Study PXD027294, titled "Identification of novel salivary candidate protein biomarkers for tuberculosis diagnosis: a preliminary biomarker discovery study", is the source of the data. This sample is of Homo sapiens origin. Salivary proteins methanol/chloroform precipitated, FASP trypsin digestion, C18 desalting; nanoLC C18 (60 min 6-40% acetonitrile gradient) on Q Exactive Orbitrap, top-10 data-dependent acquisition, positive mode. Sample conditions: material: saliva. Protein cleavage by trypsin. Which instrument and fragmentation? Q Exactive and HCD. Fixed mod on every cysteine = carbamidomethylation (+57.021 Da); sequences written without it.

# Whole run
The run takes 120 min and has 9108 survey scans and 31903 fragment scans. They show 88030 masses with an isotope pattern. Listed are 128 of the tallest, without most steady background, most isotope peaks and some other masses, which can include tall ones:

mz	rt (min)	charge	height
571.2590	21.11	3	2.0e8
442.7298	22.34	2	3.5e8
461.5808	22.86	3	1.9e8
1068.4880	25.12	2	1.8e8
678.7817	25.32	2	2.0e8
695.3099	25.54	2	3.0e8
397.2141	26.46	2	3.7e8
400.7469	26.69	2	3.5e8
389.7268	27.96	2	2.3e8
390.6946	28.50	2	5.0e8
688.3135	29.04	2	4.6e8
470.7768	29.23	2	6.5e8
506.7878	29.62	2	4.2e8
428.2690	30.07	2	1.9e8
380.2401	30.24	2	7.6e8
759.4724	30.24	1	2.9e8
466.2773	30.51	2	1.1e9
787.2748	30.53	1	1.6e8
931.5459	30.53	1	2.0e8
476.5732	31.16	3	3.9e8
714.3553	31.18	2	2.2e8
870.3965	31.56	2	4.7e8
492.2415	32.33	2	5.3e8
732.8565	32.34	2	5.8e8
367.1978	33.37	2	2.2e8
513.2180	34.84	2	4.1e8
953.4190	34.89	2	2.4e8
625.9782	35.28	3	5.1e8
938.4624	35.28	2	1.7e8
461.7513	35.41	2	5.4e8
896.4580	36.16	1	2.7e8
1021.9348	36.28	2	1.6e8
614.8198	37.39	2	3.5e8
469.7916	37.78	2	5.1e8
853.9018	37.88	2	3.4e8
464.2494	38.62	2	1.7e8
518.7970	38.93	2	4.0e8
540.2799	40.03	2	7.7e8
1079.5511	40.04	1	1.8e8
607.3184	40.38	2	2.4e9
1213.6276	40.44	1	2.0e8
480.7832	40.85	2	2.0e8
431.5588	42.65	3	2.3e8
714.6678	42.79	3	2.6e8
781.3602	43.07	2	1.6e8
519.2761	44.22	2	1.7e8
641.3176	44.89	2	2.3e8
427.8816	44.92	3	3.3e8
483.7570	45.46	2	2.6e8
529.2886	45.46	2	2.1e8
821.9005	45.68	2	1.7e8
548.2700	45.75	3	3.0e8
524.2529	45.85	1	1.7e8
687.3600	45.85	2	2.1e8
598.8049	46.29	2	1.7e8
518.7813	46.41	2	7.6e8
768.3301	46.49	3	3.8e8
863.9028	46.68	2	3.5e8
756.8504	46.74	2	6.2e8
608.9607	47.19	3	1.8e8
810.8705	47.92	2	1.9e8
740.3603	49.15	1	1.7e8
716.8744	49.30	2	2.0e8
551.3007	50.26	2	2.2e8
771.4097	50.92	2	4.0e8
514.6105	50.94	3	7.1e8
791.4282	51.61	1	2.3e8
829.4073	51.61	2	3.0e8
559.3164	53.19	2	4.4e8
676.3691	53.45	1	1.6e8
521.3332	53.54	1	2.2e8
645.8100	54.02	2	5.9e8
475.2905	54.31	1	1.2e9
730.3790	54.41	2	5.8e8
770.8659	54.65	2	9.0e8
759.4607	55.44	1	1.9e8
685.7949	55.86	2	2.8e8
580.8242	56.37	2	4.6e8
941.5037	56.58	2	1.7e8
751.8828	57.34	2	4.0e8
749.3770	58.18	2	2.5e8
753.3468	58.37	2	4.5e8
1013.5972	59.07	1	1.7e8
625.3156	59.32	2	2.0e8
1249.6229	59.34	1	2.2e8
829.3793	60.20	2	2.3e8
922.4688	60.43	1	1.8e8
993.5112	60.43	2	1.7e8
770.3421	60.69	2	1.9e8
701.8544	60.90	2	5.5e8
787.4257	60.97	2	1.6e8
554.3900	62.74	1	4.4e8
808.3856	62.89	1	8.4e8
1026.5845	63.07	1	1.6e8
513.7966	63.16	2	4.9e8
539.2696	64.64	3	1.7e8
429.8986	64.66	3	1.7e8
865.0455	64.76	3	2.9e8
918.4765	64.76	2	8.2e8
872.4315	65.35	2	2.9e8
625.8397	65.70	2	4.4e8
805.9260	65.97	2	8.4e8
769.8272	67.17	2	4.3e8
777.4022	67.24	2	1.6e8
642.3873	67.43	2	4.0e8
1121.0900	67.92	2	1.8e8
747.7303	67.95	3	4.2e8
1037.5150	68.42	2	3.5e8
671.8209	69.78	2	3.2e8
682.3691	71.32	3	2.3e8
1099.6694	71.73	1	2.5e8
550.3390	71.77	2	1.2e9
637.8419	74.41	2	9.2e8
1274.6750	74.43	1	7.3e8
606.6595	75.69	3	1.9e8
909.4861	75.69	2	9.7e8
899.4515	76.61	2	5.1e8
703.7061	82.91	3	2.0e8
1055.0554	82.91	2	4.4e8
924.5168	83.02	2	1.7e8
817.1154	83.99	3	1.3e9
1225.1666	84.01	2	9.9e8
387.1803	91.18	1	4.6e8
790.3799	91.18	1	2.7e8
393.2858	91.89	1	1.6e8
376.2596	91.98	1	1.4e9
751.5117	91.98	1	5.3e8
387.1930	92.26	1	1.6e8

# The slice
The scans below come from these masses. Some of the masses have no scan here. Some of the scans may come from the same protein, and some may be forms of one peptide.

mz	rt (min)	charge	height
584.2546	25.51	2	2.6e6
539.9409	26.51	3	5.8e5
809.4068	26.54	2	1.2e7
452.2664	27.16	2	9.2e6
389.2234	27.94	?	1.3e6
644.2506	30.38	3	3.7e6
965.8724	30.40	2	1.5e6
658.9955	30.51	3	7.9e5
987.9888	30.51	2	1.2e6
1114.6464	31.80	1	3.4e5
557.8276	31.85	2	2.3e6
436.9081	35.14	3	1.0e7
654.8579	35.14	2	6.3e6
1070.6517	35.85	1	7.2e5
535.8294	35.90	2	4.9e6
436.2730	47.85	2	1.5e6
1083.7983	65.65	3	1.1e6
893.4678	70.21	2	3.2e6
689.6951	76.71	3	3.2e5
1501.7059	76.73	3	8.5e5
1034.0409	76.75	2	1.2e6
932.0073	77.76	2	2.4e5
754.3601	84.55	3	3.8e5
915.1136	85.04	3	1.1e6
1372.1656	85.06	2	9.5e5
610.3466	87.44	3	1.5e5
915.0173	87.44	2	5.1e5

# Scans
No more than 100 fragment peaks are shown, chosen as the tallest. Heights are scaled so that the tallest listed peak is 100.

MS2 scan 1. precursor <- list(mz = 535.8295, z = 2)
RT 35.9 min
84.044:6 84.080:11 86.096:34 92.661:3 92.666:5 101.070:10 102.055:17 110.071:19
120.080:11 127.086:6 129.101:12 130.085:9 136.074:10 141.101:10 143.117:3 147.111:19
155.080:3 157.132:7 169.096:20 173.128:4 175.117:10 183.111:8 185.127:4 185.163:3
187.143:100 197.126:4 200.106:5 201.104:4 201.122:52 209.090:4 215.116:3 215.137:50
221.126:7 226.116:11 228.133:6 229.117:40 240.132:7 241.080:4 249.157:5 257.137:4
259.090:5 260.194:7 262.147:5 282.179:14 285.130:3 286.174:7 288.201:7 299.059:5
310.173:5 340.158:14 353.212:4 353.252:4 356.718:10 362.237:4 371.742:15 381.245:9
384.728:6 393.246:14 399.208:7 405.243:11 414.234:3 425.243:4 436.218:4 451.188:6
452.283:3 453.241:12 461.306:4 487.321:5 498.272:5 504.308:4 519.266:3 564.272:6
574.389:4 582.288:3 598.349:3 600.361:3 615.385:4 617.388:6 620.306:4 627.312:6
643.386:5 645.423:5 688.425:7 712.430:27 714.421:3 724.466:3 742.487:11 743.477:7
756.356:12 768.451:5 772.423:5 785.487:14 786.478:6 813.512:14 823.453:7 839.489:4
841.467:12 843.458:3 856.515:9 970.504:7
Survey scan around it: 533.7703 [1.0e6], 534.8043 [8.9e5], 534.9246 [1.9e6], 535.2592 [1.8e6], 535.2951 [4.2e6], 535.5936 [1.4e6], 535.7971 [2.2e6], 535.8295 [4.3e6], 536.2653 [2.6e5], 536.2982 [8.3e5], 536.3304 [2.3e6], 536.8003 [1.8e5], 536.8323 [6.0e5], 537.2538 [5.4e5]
Ion assignments: y1 +K 147.11, y3 +SK(+43.01) 405.24, y4 +V 504.31, y5 +L 617.39, y6 +A 688.43, y7 +P 785.49, y7++ 393.25, y8 +A 856.52, b2 +TI 215.14, b3 +A 286.17, y1-H2O 129.10, y1-NH3 130.09, y5-NH3 600.36, y7-NH3 768.45, y7-NH3++ 384.73, y8-NH3 839.49, b2-H2O 197.13, a2 187.14, int APA 240.13, int IAP 282.18, int IAPA 353.21, int PALV 381.25, immonium K-NH3 84.08, immonium L/I 86.10
Sequence: TIAPALVSK(+43.01)K
How sure: fairly high, 85%

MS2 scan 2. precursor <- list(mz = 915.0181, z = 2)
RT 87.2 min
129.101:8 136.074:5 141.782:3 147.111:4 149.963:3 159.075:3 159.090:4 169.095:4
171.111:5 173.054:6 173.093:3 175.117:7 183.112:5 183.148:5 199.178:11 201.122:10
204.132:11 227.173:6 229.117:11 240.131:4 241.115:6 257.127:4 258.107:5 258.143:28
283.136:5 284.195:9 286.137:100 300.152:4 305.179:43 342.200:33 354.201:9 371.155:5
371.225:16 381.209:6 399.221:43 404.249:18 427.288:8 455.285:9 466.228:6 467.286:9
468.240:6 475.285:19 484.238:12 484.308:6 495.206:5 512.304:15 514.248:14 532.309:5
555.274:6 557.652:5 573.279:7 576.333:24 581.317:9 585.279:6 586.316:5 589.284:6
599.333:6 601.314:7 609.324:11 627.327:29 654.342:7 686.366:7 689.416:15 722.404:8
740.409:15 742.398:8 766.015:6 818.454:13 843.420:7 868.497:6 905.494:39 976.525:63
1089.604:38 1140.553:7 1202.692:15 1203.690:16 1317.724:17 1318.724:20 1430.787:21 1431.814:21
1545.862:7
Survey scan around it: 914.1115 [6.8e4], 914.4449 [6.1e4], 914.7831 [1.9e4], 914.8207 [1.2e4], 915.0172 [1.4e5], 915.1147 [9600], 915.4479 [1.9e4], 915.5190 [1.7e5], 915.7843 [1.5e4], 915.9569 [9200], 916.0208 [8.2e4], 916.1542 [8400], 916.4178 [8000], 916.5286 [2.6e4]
Ion assignments: y8 818.45, y9 +S 905.49, y10 +A 976.53, y11 +I 1089.60, y12 +L 1202.69, y13 +D 1317.72, b2 +VT 201.12, b5 +IPT 512.30, b6 +D 627.33, b7 +L 740.41, b2-H2O 183.11, b6-H2O 609.32, b7-H2O 722.40, a5 484.31, a6 599.33, int GDI 286.14, int DLI 342.20, int GDII 399.22, y12 iso1 1203.69, y13 iso1 1318.72
Sequence: VTIPTDLIASSGDIIKVS
How sure: fairly high, 90%

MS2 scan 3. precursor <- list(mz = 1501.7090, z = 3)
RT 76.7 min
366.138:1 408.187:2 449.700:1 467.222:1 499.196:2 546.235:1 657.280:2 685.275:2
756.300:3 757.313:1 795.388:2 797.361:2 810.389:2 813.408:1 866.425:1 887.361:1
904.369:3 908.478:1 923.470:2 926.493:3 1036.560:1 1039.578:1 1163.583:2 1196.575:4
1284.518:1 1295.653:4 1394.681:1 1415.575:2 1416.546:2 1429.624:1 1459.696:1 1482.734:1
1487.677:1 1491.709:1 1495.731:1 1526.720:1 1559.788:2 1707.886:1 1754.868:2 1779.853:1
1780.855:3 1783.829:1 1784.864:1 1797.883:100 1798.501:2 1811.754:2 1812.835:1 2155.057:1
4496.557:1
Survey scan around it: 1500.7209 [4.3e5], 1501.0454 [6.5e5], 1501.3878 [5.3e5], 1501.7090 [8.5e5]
Ion assignments: y7 795.39, y8 +A 866.43, y15 1559.79, y27++ 1487.68
Sequence: LKECCEKPLLEKSHCIAEVENDEMPADLPSLAADFVESK selected as M+1
How sure: low, 55%

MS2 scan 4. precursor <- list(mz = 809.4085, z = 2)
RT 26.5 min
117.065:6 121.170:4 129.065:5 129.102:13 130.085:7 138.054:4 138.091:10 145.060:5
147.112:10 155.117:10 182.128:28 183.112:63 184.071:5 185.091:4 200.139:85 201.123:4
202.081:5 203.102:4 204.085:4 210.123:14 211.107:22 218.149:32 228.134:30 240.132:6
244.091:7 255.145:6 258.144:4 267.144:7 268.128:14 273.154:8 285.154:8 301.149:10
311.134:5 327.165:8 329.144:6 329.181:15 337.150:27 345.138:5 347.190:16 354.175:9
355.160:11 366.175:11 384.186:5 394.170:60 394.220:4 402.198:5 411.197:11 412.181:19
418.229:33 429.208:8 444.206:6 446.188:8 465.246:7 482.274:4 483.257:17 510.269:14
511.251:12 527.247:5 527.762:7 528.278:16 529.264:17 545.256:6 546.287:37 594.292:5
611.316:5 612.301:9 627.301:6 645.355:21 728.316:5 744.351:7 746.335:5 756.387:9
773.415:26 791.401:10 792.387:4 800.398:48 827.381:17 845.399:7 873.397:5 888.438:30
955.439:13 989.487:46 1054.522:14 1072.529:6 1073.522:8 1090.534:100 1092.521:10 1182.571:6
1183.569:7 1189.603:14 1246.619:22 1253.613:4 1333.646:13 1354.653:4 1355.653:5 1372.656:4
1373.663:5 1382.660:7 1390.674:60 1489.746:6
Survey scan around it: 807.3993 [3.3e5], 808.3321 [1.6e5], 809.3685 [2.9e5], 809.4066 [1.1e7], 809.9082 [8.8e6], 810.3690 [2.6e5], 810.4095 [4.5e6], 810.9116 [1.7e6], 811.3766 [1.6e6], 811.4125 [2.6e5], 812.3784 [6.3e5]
Ion assignments: y1 +K 147.11, y2 +A 218.15, y3 +E 347.19, y4 +A 418.23, y5 +Q 546.29, y6 +V 645.36, y7 +Q 773.42, y8 +D 888.44, y9 +T 989.49, y10 +T 1090.53, y11 +V 1189.60, y12 +G 1246.62, y13 +S 1333.65, y14 +G 1390.67, y15 +V 1489.75, b2 +QV 228.13, b3 +G 285.15, b5 +SG 429.21, b6 +V 528.28, b9 +TTD 845.40, b11 +QV 1072.53, y1-H2O 129.10, y1-NH3 130.09, y2-NH3 201.12, y3-H2O 329.18, y5-NH3 529.26, y7-NH3 756.39, y14-H2O 1372.66, b2-H2O 210.12, b2-NH3 211.11, b3-H2O 267.14, b3-NH3 268.13, b4-H2O 354.18, b4-NH3 355.16, b5-H2O 411.20, b5-NH3 412.18, b6-H2O 510.27, b6-NH3 511.25, b7-H2O 611.32, b7-NH3 612.30, b9-H2O 827.38, b10-H2O 955.44, b11-H2O 1054.52, b12-H2O 1182.57, b13-H2O 1253.61, b14-H2O 1382.66, a2 200.14, precursor-H2O++ 800.40, int GS-CO 117.07, int GS 145.06, int GSG-H2O 184.07, int TT-H2O 185.09, int GSG 202.08, int TT 203.10, int GVT-H2O 240.13, int DQ 244.09, int GVT 258.14, int VGSG 301.15, int QAE-H2O 311.13, int QAE 329.14, int TDQ 345.14, int TDQV 444.21, int TTDQ 446.19, b12-H2O iso1 1183.57, y14-H2O iso1 1373.66
Sequence: QVGSGVTTDQVQAEAK
How sure: high, 99%

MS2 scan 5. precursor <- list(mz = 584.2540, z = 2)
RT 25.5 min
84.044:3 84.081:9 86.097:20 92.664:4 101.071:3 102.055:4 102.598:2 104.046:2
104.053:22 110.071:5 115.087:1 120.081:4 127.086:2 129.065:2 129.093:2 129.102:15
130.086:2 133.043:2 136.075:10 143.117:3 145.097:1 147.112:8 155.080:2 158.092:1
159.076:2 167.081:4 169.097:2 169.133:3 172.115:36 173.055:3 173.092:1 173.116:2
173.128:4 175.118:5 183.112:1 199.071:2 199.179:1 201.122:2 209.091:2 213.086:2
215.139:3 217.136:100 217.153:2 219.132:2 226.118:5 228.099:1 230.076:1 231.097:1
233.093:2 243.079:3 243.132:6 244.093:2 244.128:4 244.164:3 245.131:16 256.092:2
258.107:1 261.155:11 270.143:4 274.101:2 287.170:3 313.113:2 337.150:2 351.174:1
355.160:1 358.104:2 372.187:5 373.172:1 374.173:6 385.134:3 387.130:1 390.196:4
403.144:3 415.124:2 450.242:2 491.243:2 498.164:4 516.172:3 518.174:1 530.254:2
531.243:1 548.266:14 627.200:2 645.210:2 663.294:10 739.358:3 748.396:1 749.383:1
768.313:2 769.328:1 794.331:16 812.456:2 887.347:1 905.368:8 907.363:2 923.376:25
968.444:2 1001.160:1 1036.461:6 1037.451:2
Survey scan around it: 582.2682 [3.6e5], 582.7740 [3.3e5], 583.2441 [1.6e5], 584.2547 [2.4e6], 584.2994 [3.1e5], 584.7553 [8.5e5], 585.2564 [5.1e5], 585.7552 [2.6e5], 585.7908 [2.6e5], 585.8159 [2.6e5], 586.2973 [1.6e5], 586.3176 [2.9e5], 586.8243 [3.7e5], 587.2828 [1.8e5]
Ion assignments: y1 +K 147.11, y2 +N 261.16, y3 +E 390.20, y4 +T 491.24, y5 +G 548.27, y6 +D 663.29, y7 +M 794.33, y8 +E 923.38, y9 +I 1036.46, b2 +MI 245.13, b3 +E 374.17, y1-H2O 129.10, y1-NH3 130.09, y2-NH3 244.13, y3-H2O 372.19, y3-NH3 373.17, y5-H2O 530.25, y5-NH3 531.24, y8-H2O 905.37, a2 217.14, int GT 159.08, int DG 173.06, int TE-H2O 213.09, int IE-CO 215.14, int TE 231.10, int IE 243.13, int EN 244.09, int DGT-H2O 256.09, int DGT 274.10, int DGTE 403.14, immonium E-H2O 84.04, immonium K-NH3 84.08, immonium L/I 86.10, immonium E 102.06, immonium M 104.05
Sequence: MIEMDGTENK
How sure: high, 99%

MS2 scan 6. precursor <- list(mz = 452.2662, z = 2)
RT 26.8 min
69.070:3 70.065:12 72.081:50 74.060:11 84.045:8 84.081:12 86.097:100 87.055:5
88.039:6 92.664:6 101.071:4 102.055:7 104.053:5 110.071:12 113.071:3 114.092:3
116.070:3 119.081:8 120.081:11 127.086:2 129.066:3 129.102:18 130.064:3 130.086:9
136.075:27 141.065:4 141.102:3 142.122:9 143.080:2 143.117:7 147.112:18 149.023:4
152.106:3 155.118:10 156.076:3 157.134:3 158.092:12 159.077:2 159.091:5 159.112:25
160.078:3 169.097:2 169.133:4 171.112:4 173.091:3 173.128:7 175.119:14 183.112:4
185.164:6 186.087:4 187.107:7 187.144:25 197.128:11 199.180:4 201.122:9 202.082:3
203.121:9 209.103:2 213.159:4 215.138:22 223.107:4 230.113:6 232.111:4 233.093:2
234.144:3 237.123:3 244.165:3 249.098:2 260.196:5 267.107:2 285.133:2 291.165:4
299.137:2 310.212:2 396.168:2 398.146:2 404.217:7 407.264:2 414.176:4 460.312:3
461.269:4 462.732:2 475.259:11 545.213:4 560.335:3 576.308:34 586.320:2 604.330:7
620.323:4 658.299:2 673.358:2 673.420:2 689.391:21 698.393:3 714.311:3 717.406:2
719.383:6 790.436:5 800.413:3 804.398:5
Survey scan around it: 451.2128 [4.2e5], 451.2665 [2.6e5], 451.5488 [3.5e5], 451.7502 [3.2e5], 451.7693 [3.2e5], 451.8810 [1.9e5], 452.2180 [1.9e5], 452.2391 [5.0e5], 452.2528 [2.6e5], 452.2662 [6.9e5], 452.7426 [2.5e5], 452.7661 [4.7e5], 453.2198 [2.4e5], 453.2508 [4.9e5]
Ion assignments: y1 +R 175.12, y3 +EK(+43.01) 475.26, y5 +TL 689.39, y6 +T 790.44, b2 +IT 215.14, y1-NH3 158.09, b2-H2O 197.13, a2 187.14, immonium T 74.06, immonium E-H2O 84.05, immonium L/I 86.10, immonium E 102.06
Sequence: ITTLEK(+43.01)R
How sure: low, 40%
Also possible: LTTIEK(+43.01)R [low, 40%]; ITLTEK(+43.01)R [very low, 10%]

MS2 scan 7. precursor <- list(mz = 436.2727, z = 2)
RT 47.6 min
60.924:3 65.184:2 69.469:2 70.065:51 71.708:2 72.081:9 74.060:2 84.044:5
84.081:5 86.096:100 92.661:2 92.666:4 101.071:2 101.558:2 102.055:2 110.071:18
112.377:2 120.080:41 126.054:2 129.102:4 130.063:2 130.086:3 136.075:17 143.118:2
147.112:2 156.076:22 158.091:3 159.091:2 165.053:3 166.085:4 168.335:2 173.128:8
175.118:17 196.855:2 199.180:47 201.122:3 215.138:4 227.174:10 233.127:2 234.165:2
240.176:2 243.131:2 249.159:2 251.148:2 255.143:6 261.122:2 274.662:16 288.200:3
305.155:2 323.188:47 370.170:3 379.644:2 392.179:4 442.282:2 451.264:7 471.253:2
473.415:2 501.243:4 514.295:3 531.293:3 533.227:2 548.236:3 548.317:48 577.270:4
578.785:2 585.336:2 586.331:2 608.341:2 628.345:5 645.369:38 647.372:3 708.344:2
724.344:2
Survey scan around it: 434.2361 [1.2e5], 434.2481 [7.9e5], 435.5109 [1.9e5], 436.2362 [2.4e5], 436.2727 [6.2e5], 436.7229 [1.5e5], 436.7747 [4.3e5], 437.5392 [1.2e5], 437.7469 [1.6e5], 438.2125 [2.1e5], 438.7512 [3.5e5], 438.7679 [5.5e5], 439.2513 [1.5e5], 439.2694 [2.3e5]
Ion assignments: y1 +R 175.12, y2 +L 288.20, y3 +Y 451.26, y4 +P 548.32, y4++ 274.66, y5 +P 645.37, y5++ 323.19, b2 +LL 227.17, y1-NH3 158.09, y4-NH3 531.29, y5-NH3 628.35, a2 199.18, int PY-CO 233.13, int PY 261.12, immonium P 70.07, immonium L/I 86.10, immonium Y 136.08
Sequence: LLPPYLR
How sure: high, 98%

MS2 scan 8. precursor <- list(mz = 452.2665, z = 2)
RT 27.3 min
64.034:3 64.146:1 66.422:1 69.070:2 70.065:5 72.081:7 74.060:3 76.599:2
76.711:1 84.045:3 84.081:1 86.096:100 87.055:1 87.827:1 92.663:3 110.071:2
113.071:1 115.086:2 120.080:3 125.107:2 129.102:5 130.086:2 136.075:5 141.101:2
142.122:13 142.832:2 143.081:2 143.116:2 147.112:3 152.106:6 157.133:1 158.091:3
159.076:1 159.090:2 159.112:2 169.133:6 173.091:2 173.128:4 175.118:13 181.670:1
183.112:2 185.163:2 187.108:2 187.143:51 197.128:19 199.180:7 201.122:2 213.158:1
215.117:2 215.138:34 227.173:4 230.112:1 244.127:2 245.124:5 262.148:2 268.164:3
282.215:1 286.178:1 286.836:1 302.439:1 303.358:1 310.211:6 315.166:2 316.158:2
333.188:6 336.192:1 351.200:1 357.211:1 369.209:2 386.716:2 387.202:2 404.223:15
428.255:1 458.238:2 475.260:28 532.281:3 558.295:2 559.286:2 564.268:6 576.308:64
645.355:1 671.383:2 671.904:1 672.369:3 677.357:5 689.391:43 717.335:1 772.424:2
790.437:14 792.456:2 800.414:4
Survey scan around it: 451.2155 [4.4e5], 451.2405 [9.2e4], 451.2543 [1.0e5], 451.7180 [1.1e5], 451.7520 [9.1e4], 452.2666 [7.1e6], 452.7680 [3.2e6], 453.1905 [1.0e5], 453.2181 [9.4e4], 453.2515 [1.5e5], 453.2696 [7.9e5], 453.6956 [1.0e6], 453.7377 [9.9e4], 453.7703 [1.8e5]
Ion assignments: y1 +R 175.12, y3 +EK(+43.01) 475.26, y4 +T 576.31, y5 +L 689.39, y6 +T 790.44, b2 +IT 215.14, y1-NH3 158.09, y3-NH3 458.24, y4-H2O 558.30, y4-NH3 559.29, y5-H2O 671.38, y5-NH3 672.37, y5-H2O++ 336.19, y6-H2O 772.42, y6-H2O++ 386.72, b2-H2O 197.13, b3-H2O 310.21, a2 187.14, immonium T 74.06, immonium E-H2O 84.05, immonium L/I 86.10
Sequence: ITLTEK(+43.01)R
How sure: medium, 70%

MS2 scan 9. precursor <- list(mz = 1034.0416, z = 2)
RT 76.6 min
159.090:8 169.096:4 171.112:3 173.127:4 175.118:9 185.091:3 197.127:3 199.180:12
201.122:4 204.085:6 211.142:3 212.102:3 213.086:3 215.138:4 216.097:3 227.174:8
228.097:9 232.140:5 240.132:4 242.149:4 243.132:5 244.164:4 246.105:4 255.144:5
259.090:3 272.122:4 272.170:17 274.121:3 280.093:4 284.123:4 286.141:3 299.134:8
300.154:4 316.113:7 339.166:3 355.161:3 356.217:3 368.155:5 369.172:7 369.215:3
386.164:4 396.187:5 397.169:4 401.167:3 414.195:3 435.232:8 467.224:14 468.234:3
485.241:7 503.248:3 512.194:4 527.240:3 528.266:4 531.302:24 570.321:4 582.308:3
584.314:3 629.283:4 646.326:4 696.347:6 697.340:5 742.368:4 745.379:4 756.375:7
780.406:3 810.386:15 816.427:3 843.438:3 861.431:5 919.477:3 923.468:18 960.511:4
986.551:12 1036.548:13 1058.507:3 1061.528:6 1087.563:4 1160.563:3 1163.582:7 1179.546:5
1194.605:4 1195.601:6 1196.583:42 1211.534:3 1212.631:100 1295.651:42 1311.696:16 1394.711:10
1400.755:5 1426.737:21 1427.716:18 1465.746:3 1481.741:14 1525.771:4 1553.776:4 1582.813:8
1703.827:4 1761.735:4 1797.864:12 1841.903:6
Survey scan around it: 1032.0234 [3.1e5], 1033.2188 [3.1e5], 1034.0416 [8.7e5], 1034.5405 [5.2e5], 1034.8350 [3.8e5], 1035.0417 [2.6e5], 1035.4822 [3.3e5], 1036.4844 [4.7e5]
Ion assignments: y1 +R 175.12, y2 +G 232.14, y4 +WI 531.30, y5 +D 646.33, y7 +AV 816.43, y11 1212.63, y12 +V 1311.70, y13 +D 1426.74, y15 +GV 1582.81, b2 +LI 227.17, b3 +E 356.22, b7 756.38, y11-NH3 1195.60, a2 199.18, int GLA 242.15, int GVD 272.12, int PEG 284.12, int EGL 300.15, int EEG 316.11, int EGVD 401.17, immonium W 159.09
Sequence: LIEEGVDVPEGLAVDWIGR
How sure: high, 99%

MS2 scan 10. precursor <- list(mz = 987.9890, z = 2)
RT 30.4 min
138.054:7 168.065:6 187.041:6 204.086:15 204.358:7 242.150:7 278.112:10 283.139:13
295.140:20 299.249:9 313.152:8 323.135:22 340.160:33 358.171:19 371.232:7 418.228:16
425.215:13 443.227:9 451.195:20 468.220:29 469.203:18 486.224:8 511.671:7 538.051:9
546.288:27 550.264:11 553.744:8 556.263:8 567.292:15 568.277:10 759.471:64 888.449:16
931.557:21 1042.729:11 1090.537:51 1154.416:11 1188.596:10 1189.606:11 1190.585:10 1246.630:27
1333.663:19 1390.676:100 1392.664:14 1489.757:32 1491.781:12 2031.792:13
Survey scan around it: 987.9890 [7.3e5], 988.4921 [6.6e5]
Against scan 4, the neutral mass is about 357.16 Da heavier. Recurring here: scan 4's y5, y8, y10, y11, y12, y13, y14 and y15.
Ion assignments: y4 418.23, y5 +Q 546.29, y8 +DQV 888.45, y10 +TT 1090.54, y11 +V 1189.61, y12 +G 1246.63, y13 +S 1333.66, y14 +G 1390.68, y15 +V 1489.76, b3 +EGK(+43.01) 358.17, b4 +Q 486.22, b9++ 443.23, b3-H2O 340.16, b4-H2O 468.22, b4-NH3 469.20, b5-H2O 567.29, b5-NH3 568.28
Sequence: EGK(+43.01)QVGSGVTTDQVQAEAK
How sure: fairly high, 90%

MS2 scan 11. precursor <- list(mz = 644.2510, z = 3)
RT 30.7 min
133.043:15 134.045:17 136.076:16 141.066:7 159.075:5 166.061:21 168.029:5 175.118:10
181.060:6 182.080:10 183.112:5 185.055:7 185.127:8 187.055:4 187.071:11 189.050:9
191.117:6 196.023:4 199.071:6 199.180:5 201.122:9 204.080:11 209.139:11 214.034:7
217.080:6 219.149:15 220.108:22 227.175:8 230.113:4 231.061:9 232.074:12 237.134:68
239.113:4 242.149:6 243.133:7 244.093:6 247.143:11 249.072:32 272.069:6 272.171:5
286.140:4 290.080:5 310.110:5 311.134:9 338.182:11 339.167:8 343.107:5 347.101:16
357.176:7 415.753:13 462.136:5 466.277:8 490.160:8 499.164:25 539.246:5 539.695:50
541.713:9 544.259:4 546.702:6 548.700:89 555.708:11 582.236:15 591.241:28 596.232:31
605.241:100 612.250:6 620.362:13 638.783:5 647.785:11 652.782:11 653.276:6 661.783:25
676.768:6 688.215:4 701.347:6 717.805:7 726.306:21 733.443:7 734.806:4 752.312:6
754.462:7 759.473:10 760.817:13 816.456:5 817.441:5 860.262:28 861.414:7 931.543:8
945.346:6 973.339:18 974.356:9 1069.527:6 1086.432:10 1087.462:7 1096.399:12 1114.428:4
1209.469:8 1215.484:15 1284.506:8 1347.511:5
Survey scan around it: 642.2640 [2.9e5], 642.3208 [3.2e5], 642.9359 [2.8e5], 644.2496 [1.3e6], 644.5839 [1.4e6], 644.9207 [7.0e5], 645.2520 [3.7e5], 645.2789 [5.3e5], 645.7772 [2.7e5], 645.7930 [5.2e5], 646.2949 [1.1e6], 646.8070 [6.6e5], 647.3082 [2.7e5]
Ion assignments: y1 +D 134.05, y2 +D 249.07, b2 +VH 237.13, b3 +T 338.18, b9 1096.40, b9++ 548.70, b10 +L 1209.47, b10++ 605.24, b11++ +L 661.78, b12++ +E 726.31, y2-H2O 231.06, b9-H2O++ 539.70, b10-H2O++ 596.23, b11-H2O++ 652.78, a2 209.14, int AD-CO 159.08, int AD 187.07, int LL-CO 199.18, int CA-CO 204.08, int LL 227.18, int CA 232.07, int HT 239.11, int LE 243.13, int EC-H2O 272.07, int GDL 286.14, int EC 290.08, int CAD 347.10, immonium C(cam) 133.04
Sequence: VHTECCHGDLLECADD
How sure: high, 99%

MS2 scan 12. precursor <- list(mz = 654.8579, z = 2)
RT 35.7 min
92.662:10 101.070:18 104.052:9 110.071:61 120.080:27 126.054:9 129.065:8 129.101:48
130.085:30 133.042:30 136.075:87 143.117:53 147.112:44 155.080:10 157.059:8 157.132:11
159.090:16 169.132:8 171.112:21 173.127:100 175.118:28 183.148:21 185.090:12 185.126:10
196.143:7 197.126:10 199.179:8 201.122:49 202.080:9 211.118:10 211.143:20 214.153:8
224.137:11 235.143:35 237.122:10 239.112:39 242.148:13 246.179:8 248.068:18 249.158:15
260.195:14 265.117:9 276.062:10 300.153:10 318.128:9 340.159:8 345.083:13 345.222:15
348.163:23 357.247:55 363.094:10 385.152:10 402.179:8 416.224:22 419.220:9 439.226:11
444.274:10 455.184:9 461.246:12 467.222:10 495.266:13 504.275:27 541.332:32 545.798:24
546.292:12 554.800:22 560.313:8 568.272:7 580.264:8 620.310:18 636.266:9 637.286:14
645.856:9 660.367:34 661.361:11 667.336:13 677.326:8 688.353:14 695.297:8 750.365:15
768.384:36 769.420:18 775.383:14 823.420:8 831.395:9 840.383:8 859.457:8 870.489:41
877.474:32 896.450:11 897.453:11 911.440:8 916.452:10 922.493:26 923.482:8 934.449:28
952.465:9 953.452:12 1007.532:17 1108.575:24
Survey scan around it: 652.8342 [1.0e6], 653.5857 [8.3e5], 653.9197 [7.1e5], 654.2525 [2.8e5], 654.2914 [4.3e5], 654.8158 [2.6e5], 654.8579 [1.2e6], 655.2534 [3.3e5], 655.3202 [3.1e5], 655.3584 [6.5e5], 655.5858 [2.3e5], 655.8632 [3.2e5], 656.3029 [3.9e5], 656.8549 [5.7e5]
Ion assignments: y1 +K 147.11, y2 +L 260.20, y3 +P 357.25, y4 +S 444.27, y5 +P 541.33, y8 +TDL 870.49, y9++ +H 504.28, y10++ +T 554.80, b2 +TV 201.12, b4 +TH 439.23, b7 +TDL 768.38, b9 +PS 952.47, y1-H2O 129.10, y1-NH3 130.09, y9-H2O++ 495.27, y10-H2O++ 545.80, y10-NH3++ 546.29, b6-H2O 637.29, b9-H2O 934.45, a2 173.13, precursor-H2O++ 645.86, int THT 340.16, int THTD 455.18, int HTDL 467.22, immonium H 110.07
Sequence: TVTHTDLPSPLK
How sure: high, 99%

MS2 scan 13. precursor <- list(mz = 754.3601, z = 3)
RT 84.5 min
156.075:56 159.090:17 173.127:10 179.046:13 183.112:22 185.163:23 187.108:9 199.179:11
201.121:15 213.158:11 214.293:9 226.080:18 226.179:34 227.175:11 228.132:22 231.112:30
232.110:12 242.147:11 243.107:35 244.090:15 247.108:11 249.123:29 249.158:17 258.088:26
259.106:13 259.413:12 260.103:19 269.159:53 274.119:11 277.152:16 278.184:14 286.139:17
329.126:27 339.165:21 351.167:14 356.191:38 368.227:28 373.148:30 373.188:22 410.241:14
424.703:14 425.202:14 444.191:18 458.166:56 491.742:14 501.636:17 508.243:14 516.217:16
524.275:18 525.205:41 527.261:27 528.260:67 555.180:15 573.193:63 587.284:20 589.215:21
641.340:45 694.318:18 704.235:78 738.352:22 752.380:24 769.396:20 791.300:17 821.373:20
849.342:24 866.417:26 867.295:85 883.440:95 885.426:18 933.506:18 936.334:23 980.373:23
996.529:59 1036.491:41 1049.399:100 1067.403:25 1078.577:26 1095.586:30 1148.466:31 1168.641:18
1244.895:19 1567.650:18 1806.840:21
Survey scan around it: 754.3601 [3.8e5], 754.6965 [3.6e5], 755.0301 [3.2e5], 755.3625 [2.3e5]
Ion assignments: y1 +H 156.08, y2 +L 269.16, y3 +V 368.23, y4 +C 528.26, y5 +L 641.34, y6 +Q 769.40, y7 +N 883.44, y8 +L 996.53, y9 +V 1095.59, b5 589.22, b6 +D 704.24, b7 +Y 867.30, b8 +L 980.37, b9 +S 1067.40, y6-NH3 752.38, y7-NH3 866.42, y9-NH3 1078.58, b9-H2O 1049.40, b10-H2O 1148.47, int LS-CO 173.13, int LS-H2O 183.11, int VL-CO 185.16, int SV 187.11, int LS 201.12, int VL 213.16, int LN 228.13, int CV-CO 232.11, int QL 242.15, int NQ 243.11, int YL-CO 249.16, int PC 258.09, int CV 260.10, int LC 274.12, int YL 277.15, int PCA 329.13, int LNQ 356.19, int LCV 373.19, int PCAE 458.17, int NQLC 516.22, int PCAED 573.19
Sequence: MPCAEDYLSVVLNQLCVLH
How sure: high, 99%

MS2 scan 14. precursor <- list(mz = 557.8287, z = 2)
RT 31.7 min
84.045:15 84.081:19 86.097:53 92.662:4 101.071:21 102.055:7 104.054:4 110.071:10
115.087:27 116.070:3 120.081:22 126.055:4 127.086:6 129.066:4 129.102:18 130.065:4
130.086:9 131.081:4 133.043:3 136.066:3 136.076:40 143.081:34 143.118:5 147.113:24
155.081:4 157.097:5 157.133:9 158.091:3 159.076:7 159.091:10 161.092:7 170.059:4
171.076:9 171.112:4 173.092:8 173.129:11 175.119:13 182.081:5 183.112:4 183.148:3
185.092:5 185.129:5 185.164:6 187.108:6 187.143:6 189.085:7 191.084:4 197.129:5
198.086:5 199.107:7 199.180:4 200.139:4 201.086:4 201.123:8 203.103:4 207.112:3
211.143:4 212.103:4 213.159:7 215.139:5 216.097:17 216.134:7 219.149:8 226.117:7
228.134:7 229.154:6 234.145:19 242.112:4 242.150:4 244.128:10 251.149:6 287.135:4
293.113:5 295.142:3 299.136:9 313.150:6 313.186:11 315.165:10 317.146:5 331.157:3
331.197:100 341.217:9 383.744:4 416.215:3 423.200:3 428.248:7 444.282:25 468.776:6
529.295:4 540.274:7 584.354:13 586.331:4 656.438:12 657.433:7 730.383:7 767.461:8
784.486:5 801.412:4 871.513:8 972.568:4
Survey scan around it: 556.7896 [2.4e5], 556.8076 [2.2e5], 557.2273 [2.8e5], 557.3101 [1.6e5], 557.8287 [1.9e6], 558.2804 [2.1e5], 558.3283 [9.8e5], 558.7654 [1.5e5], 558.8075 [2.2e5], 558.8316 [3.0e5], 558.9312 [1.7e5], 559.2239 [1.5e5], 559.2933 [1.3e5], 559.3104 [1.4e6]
Ion assignments: y1 +K 147.11, y2 +S 234.15, y3 +P 331.20, y4 +L 444.28, y6 +VL 656.44, y7 +Q 784.49, y8 +S 871.51, y9 +T 972.57, b2 +AA 143.08, b3 +T 244.13, b4 +S 331.16, y1-H2O 129.10, y1-NH3 130.09, y3-H2O 313.19, y7-NH3 767.46, y7-H2O++ 383.74, b3-H2O 226.12, b4-H2O 313.15, b6-H2O 540.27, a2 115.09, a3 216.13, int AT-H2O 155.08, int PS-CO 157.10, int TS-CO 161.09, int TS-H2O 171.08, int AT 173.09, int LP-CO 183.15, int PS 185.09, int VL-CO 185.16, int TS 189.09, int SQ-H2O 198.09, int QV-CO 200.14, int LP 211.14, int VL 213.16, int SQ 216.10, int QV 228.13, int TSQ-H2O 299.14, int SQV 315.17, int TSQ 317.15, int QVL 341.22, int TSQV 416.22, int SQVL 428.25, immonium Q-NH3 84.05, immonium K-NH3 84.08, immonium L/I 86.10, immonium Q 101.07
Sequence: AATSQVLLPSK
How sure: high, 99%

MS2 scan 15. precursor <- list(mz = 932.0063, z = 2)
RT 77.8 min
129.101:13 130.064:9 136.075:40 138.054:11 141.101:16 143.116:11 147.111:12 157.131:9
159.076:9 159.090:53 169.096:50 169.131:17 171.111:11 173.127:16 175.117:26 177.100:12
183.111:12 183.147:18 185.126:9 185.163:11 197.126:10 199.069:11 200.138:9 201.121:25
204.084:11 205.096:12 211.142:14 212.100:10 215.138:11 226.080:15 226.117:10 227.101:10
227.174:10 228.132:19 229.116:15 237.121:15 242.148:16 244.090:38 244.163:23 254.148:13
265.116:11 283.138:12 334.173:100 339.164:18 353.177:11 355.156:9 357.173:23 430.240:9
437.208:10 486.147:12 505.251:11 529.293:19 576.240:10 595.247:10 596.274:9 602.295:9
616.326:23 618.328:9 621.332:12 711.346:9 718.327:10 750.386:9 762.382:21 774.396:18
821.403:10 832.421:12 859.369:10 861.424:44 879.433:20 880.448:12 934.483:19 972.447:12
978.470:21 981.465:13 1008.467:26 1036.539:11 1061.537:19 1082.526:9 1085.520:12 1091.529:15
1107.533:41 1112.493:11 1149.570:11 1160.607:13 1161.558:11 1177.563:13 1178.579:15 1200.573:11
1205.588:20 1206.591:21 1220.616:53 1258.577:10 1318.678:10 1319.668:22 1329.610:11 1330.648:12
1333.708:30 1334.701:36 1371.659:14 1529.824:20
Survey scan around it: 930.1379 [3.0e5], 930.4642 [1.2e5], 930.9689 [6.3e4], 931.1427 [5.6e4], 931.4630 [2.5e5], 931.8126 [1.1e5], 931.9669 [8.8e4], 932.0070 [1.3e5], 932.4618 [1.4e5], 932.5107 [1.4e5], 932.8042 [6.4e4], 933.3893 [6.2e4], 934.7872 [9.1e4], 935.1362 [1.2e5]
Ion assignments: y2 +AF 237.12, y3 +P 334.17, b4 437.21, b6 +LA 621.33, b9 +GNS 879.43, b10 +E 1008.47, b11 +V 1107.53, b12 +I 1220.62, b13 +L 1333.71, b15 +PV 1529.82, b12-NH3++ 602.30, int LAG 242.15, int DLAG 357.17, b13 iso1 1334.70
Sequence: HIADLAGNSEVILPVPAF
How sure: high, 99%

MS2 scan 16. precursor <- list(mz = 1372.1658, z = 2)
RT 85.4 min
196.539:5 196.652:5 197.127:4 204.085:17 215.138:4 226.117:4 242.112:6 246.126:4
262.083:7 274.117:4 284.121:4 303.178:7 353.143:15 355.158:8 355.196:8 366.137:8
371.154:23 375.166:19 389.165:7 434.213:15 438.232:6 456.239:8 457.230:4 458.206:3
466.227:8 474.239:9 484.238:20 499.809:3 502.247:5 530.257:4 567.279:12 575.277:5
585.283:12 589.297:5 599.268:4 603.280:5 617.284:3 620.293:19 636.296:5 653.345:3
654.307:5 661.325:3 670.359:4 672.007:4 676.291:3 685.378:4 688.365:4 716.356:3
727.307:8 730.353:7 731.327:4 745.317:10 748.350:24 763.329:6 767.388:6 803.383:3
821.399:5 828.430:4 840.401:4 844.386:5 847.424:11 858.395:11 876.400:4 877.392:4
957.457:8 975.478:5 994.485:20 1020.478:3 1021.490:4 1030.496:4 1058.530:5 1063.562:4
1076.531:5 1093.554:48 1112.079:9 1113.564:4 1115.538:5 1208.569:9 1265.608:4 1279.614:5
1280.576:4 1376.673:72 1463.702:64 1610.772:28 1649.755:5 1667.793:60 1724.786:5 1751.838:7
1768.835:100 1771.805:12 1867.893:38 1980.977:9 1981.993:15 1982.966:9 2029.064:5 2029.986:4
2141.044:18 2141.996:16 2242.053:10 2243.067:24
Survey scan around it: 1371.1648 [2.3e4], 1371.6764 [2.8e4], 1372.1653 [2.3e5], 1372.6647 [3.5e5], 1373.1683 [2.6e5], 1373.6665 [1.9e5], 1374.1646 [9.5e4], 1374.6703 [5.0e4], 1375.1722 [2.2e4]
Ion assignments: y2 +QR 303.18, y3 +M 434.21, y4 +W 620.29, y5 +Q 748.35, y6 +V 847.42, y7 +F 994.49, y8 +V 1093.55, y9 +D 1208.57, y10 +A 1279.61, y11 +P 1376.67, y12 +S 1463.70, y13 +F 1610.77, y14 +G 1667.79, y15 +T 1768.84, y16 +V 1867.89, y17 +L 1980.98, y18 +C 2141.04, y19 +T 2242.05, b4 389.17, b5 +I 502.25, b7 +TC 763.33, b8 +L 876.40, b9 +V 975.48, b10 +T 1076.53, y5-NH3 731.33, y14-H2O 1649.76, y15-NH3 1751.84, b4-H2O 371.15, b5-H2O 484.24, b6-H2O 585.28, b7-H2O 745.32, b8-H2O 858.40, b9-H2O 957.46, b10-H2O 1058.53, b11-H2O 1115.54, int TI-H2O 197.13, int TI 215.14, int TC 262.08, int PAD 284.12, int ITC 375.17, int PADVF 530.26, y17 iso1 1981.99, y19 iso1 2243.07
Sequence: ESATITCLVTGFSPADVFVQWMQR
How sure: high, 99%

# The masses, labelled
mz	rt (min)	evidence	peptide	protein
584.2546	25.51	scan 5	MIEMDGTENK	ENO1
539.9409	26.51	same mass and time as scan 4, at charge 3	QVGSGVTTDQVQAEAK	IGHM (or a close relative)
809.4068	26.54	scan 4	QVGSGVTTDQVQAEAK	IGHM (or a close relative)
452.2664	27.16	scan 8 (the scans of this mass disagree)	ITLTEK(+43.01)R (uncertain)	-
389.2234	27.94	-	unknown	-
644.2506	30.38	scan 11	VHTECCHGDLLECADD	ALB
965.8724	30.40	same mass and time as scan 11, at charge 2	VHTECCHGDLLECADD	ALB
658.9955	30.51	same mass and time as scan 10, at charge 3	EGK(+43.01)QVGSGVTTDQVQAEAK	IGHM (or a close relative)
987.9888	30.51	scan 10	EGK(+43.01)QVGSGVTTDQVQAEAK	IGHM (or a close relative)
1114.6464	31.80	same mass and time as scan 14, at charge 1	AATSQVLLPSK	IGHM (or a close relative)
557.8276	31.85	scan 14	AATSQVLLPSK	IGHM (or a close relative)
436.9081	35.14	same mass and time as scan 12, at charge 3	TVTHTDLPSPLK	IGHM (or a close relative)
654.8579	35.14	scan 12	TVTHTDLPSPLK	IGHM (or a close relative)
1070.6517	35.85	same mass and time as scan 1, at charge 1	TIAPALVSK(+43.01)K	ENO1
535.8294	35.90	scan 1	TIAPALVSK(+43.01)K	ENO1
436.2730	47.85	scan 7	LLPPYLR	NAMPT
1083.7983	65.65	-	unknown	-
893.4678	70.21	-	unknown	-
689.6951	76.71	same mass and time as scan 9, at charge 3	LIEEGVDVPEGLAVDWIGR	EGF
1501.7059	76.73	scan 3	LKECCEKPLLEKSHCIAEVENDEMPADLPSLAADFVESK selected as M+1 (uncertain)	ALB, if the peptide is right
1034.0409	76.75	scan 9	LIEEGVDVPEGLAVDWIGR	EGF
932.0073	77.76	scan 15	HIADLAGNSEVILPVPAF	ENO1
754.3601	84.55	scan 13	MPCAEDYLSVVLNQLCVLH	ALB
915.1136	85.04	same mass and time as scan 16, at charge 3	ESATITCLVTGFSPADVFVQWMQR	IGHM (or a close relative)
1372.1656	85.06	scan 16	ESATITCLVTGFSPADVFVQWMQR	IGHM (or a close relative)
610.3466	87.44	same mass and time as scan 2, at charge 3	VTIPTDLIASSGDIIKVS	DAG1
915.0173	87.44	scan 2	VTIPTDLIASSGDIIKVS	DAG1

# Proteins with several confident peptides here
- Scans 1, 5 and 15: 3 peptides of Alpha-enolase (ENO1, P06733). These scans cover residues 72-81, 94-103 and 133-150 of its 434 residues.
- Scans 4, 10, 12, 14 and 16: 5 peptides of Immunoglobulin heavy constant mu (IGHM, P01871). These scans cover residues 66-76, 151-169, 304-315 and 345-368 of its 474 residues. Each could also come from a close relative.
- Scans 11 and 13: 2 peptides of Albumin (ALB, P02768). These scans cover residues 265-280 and 470-488 of its 609 residues. Scan 3 may belong here too.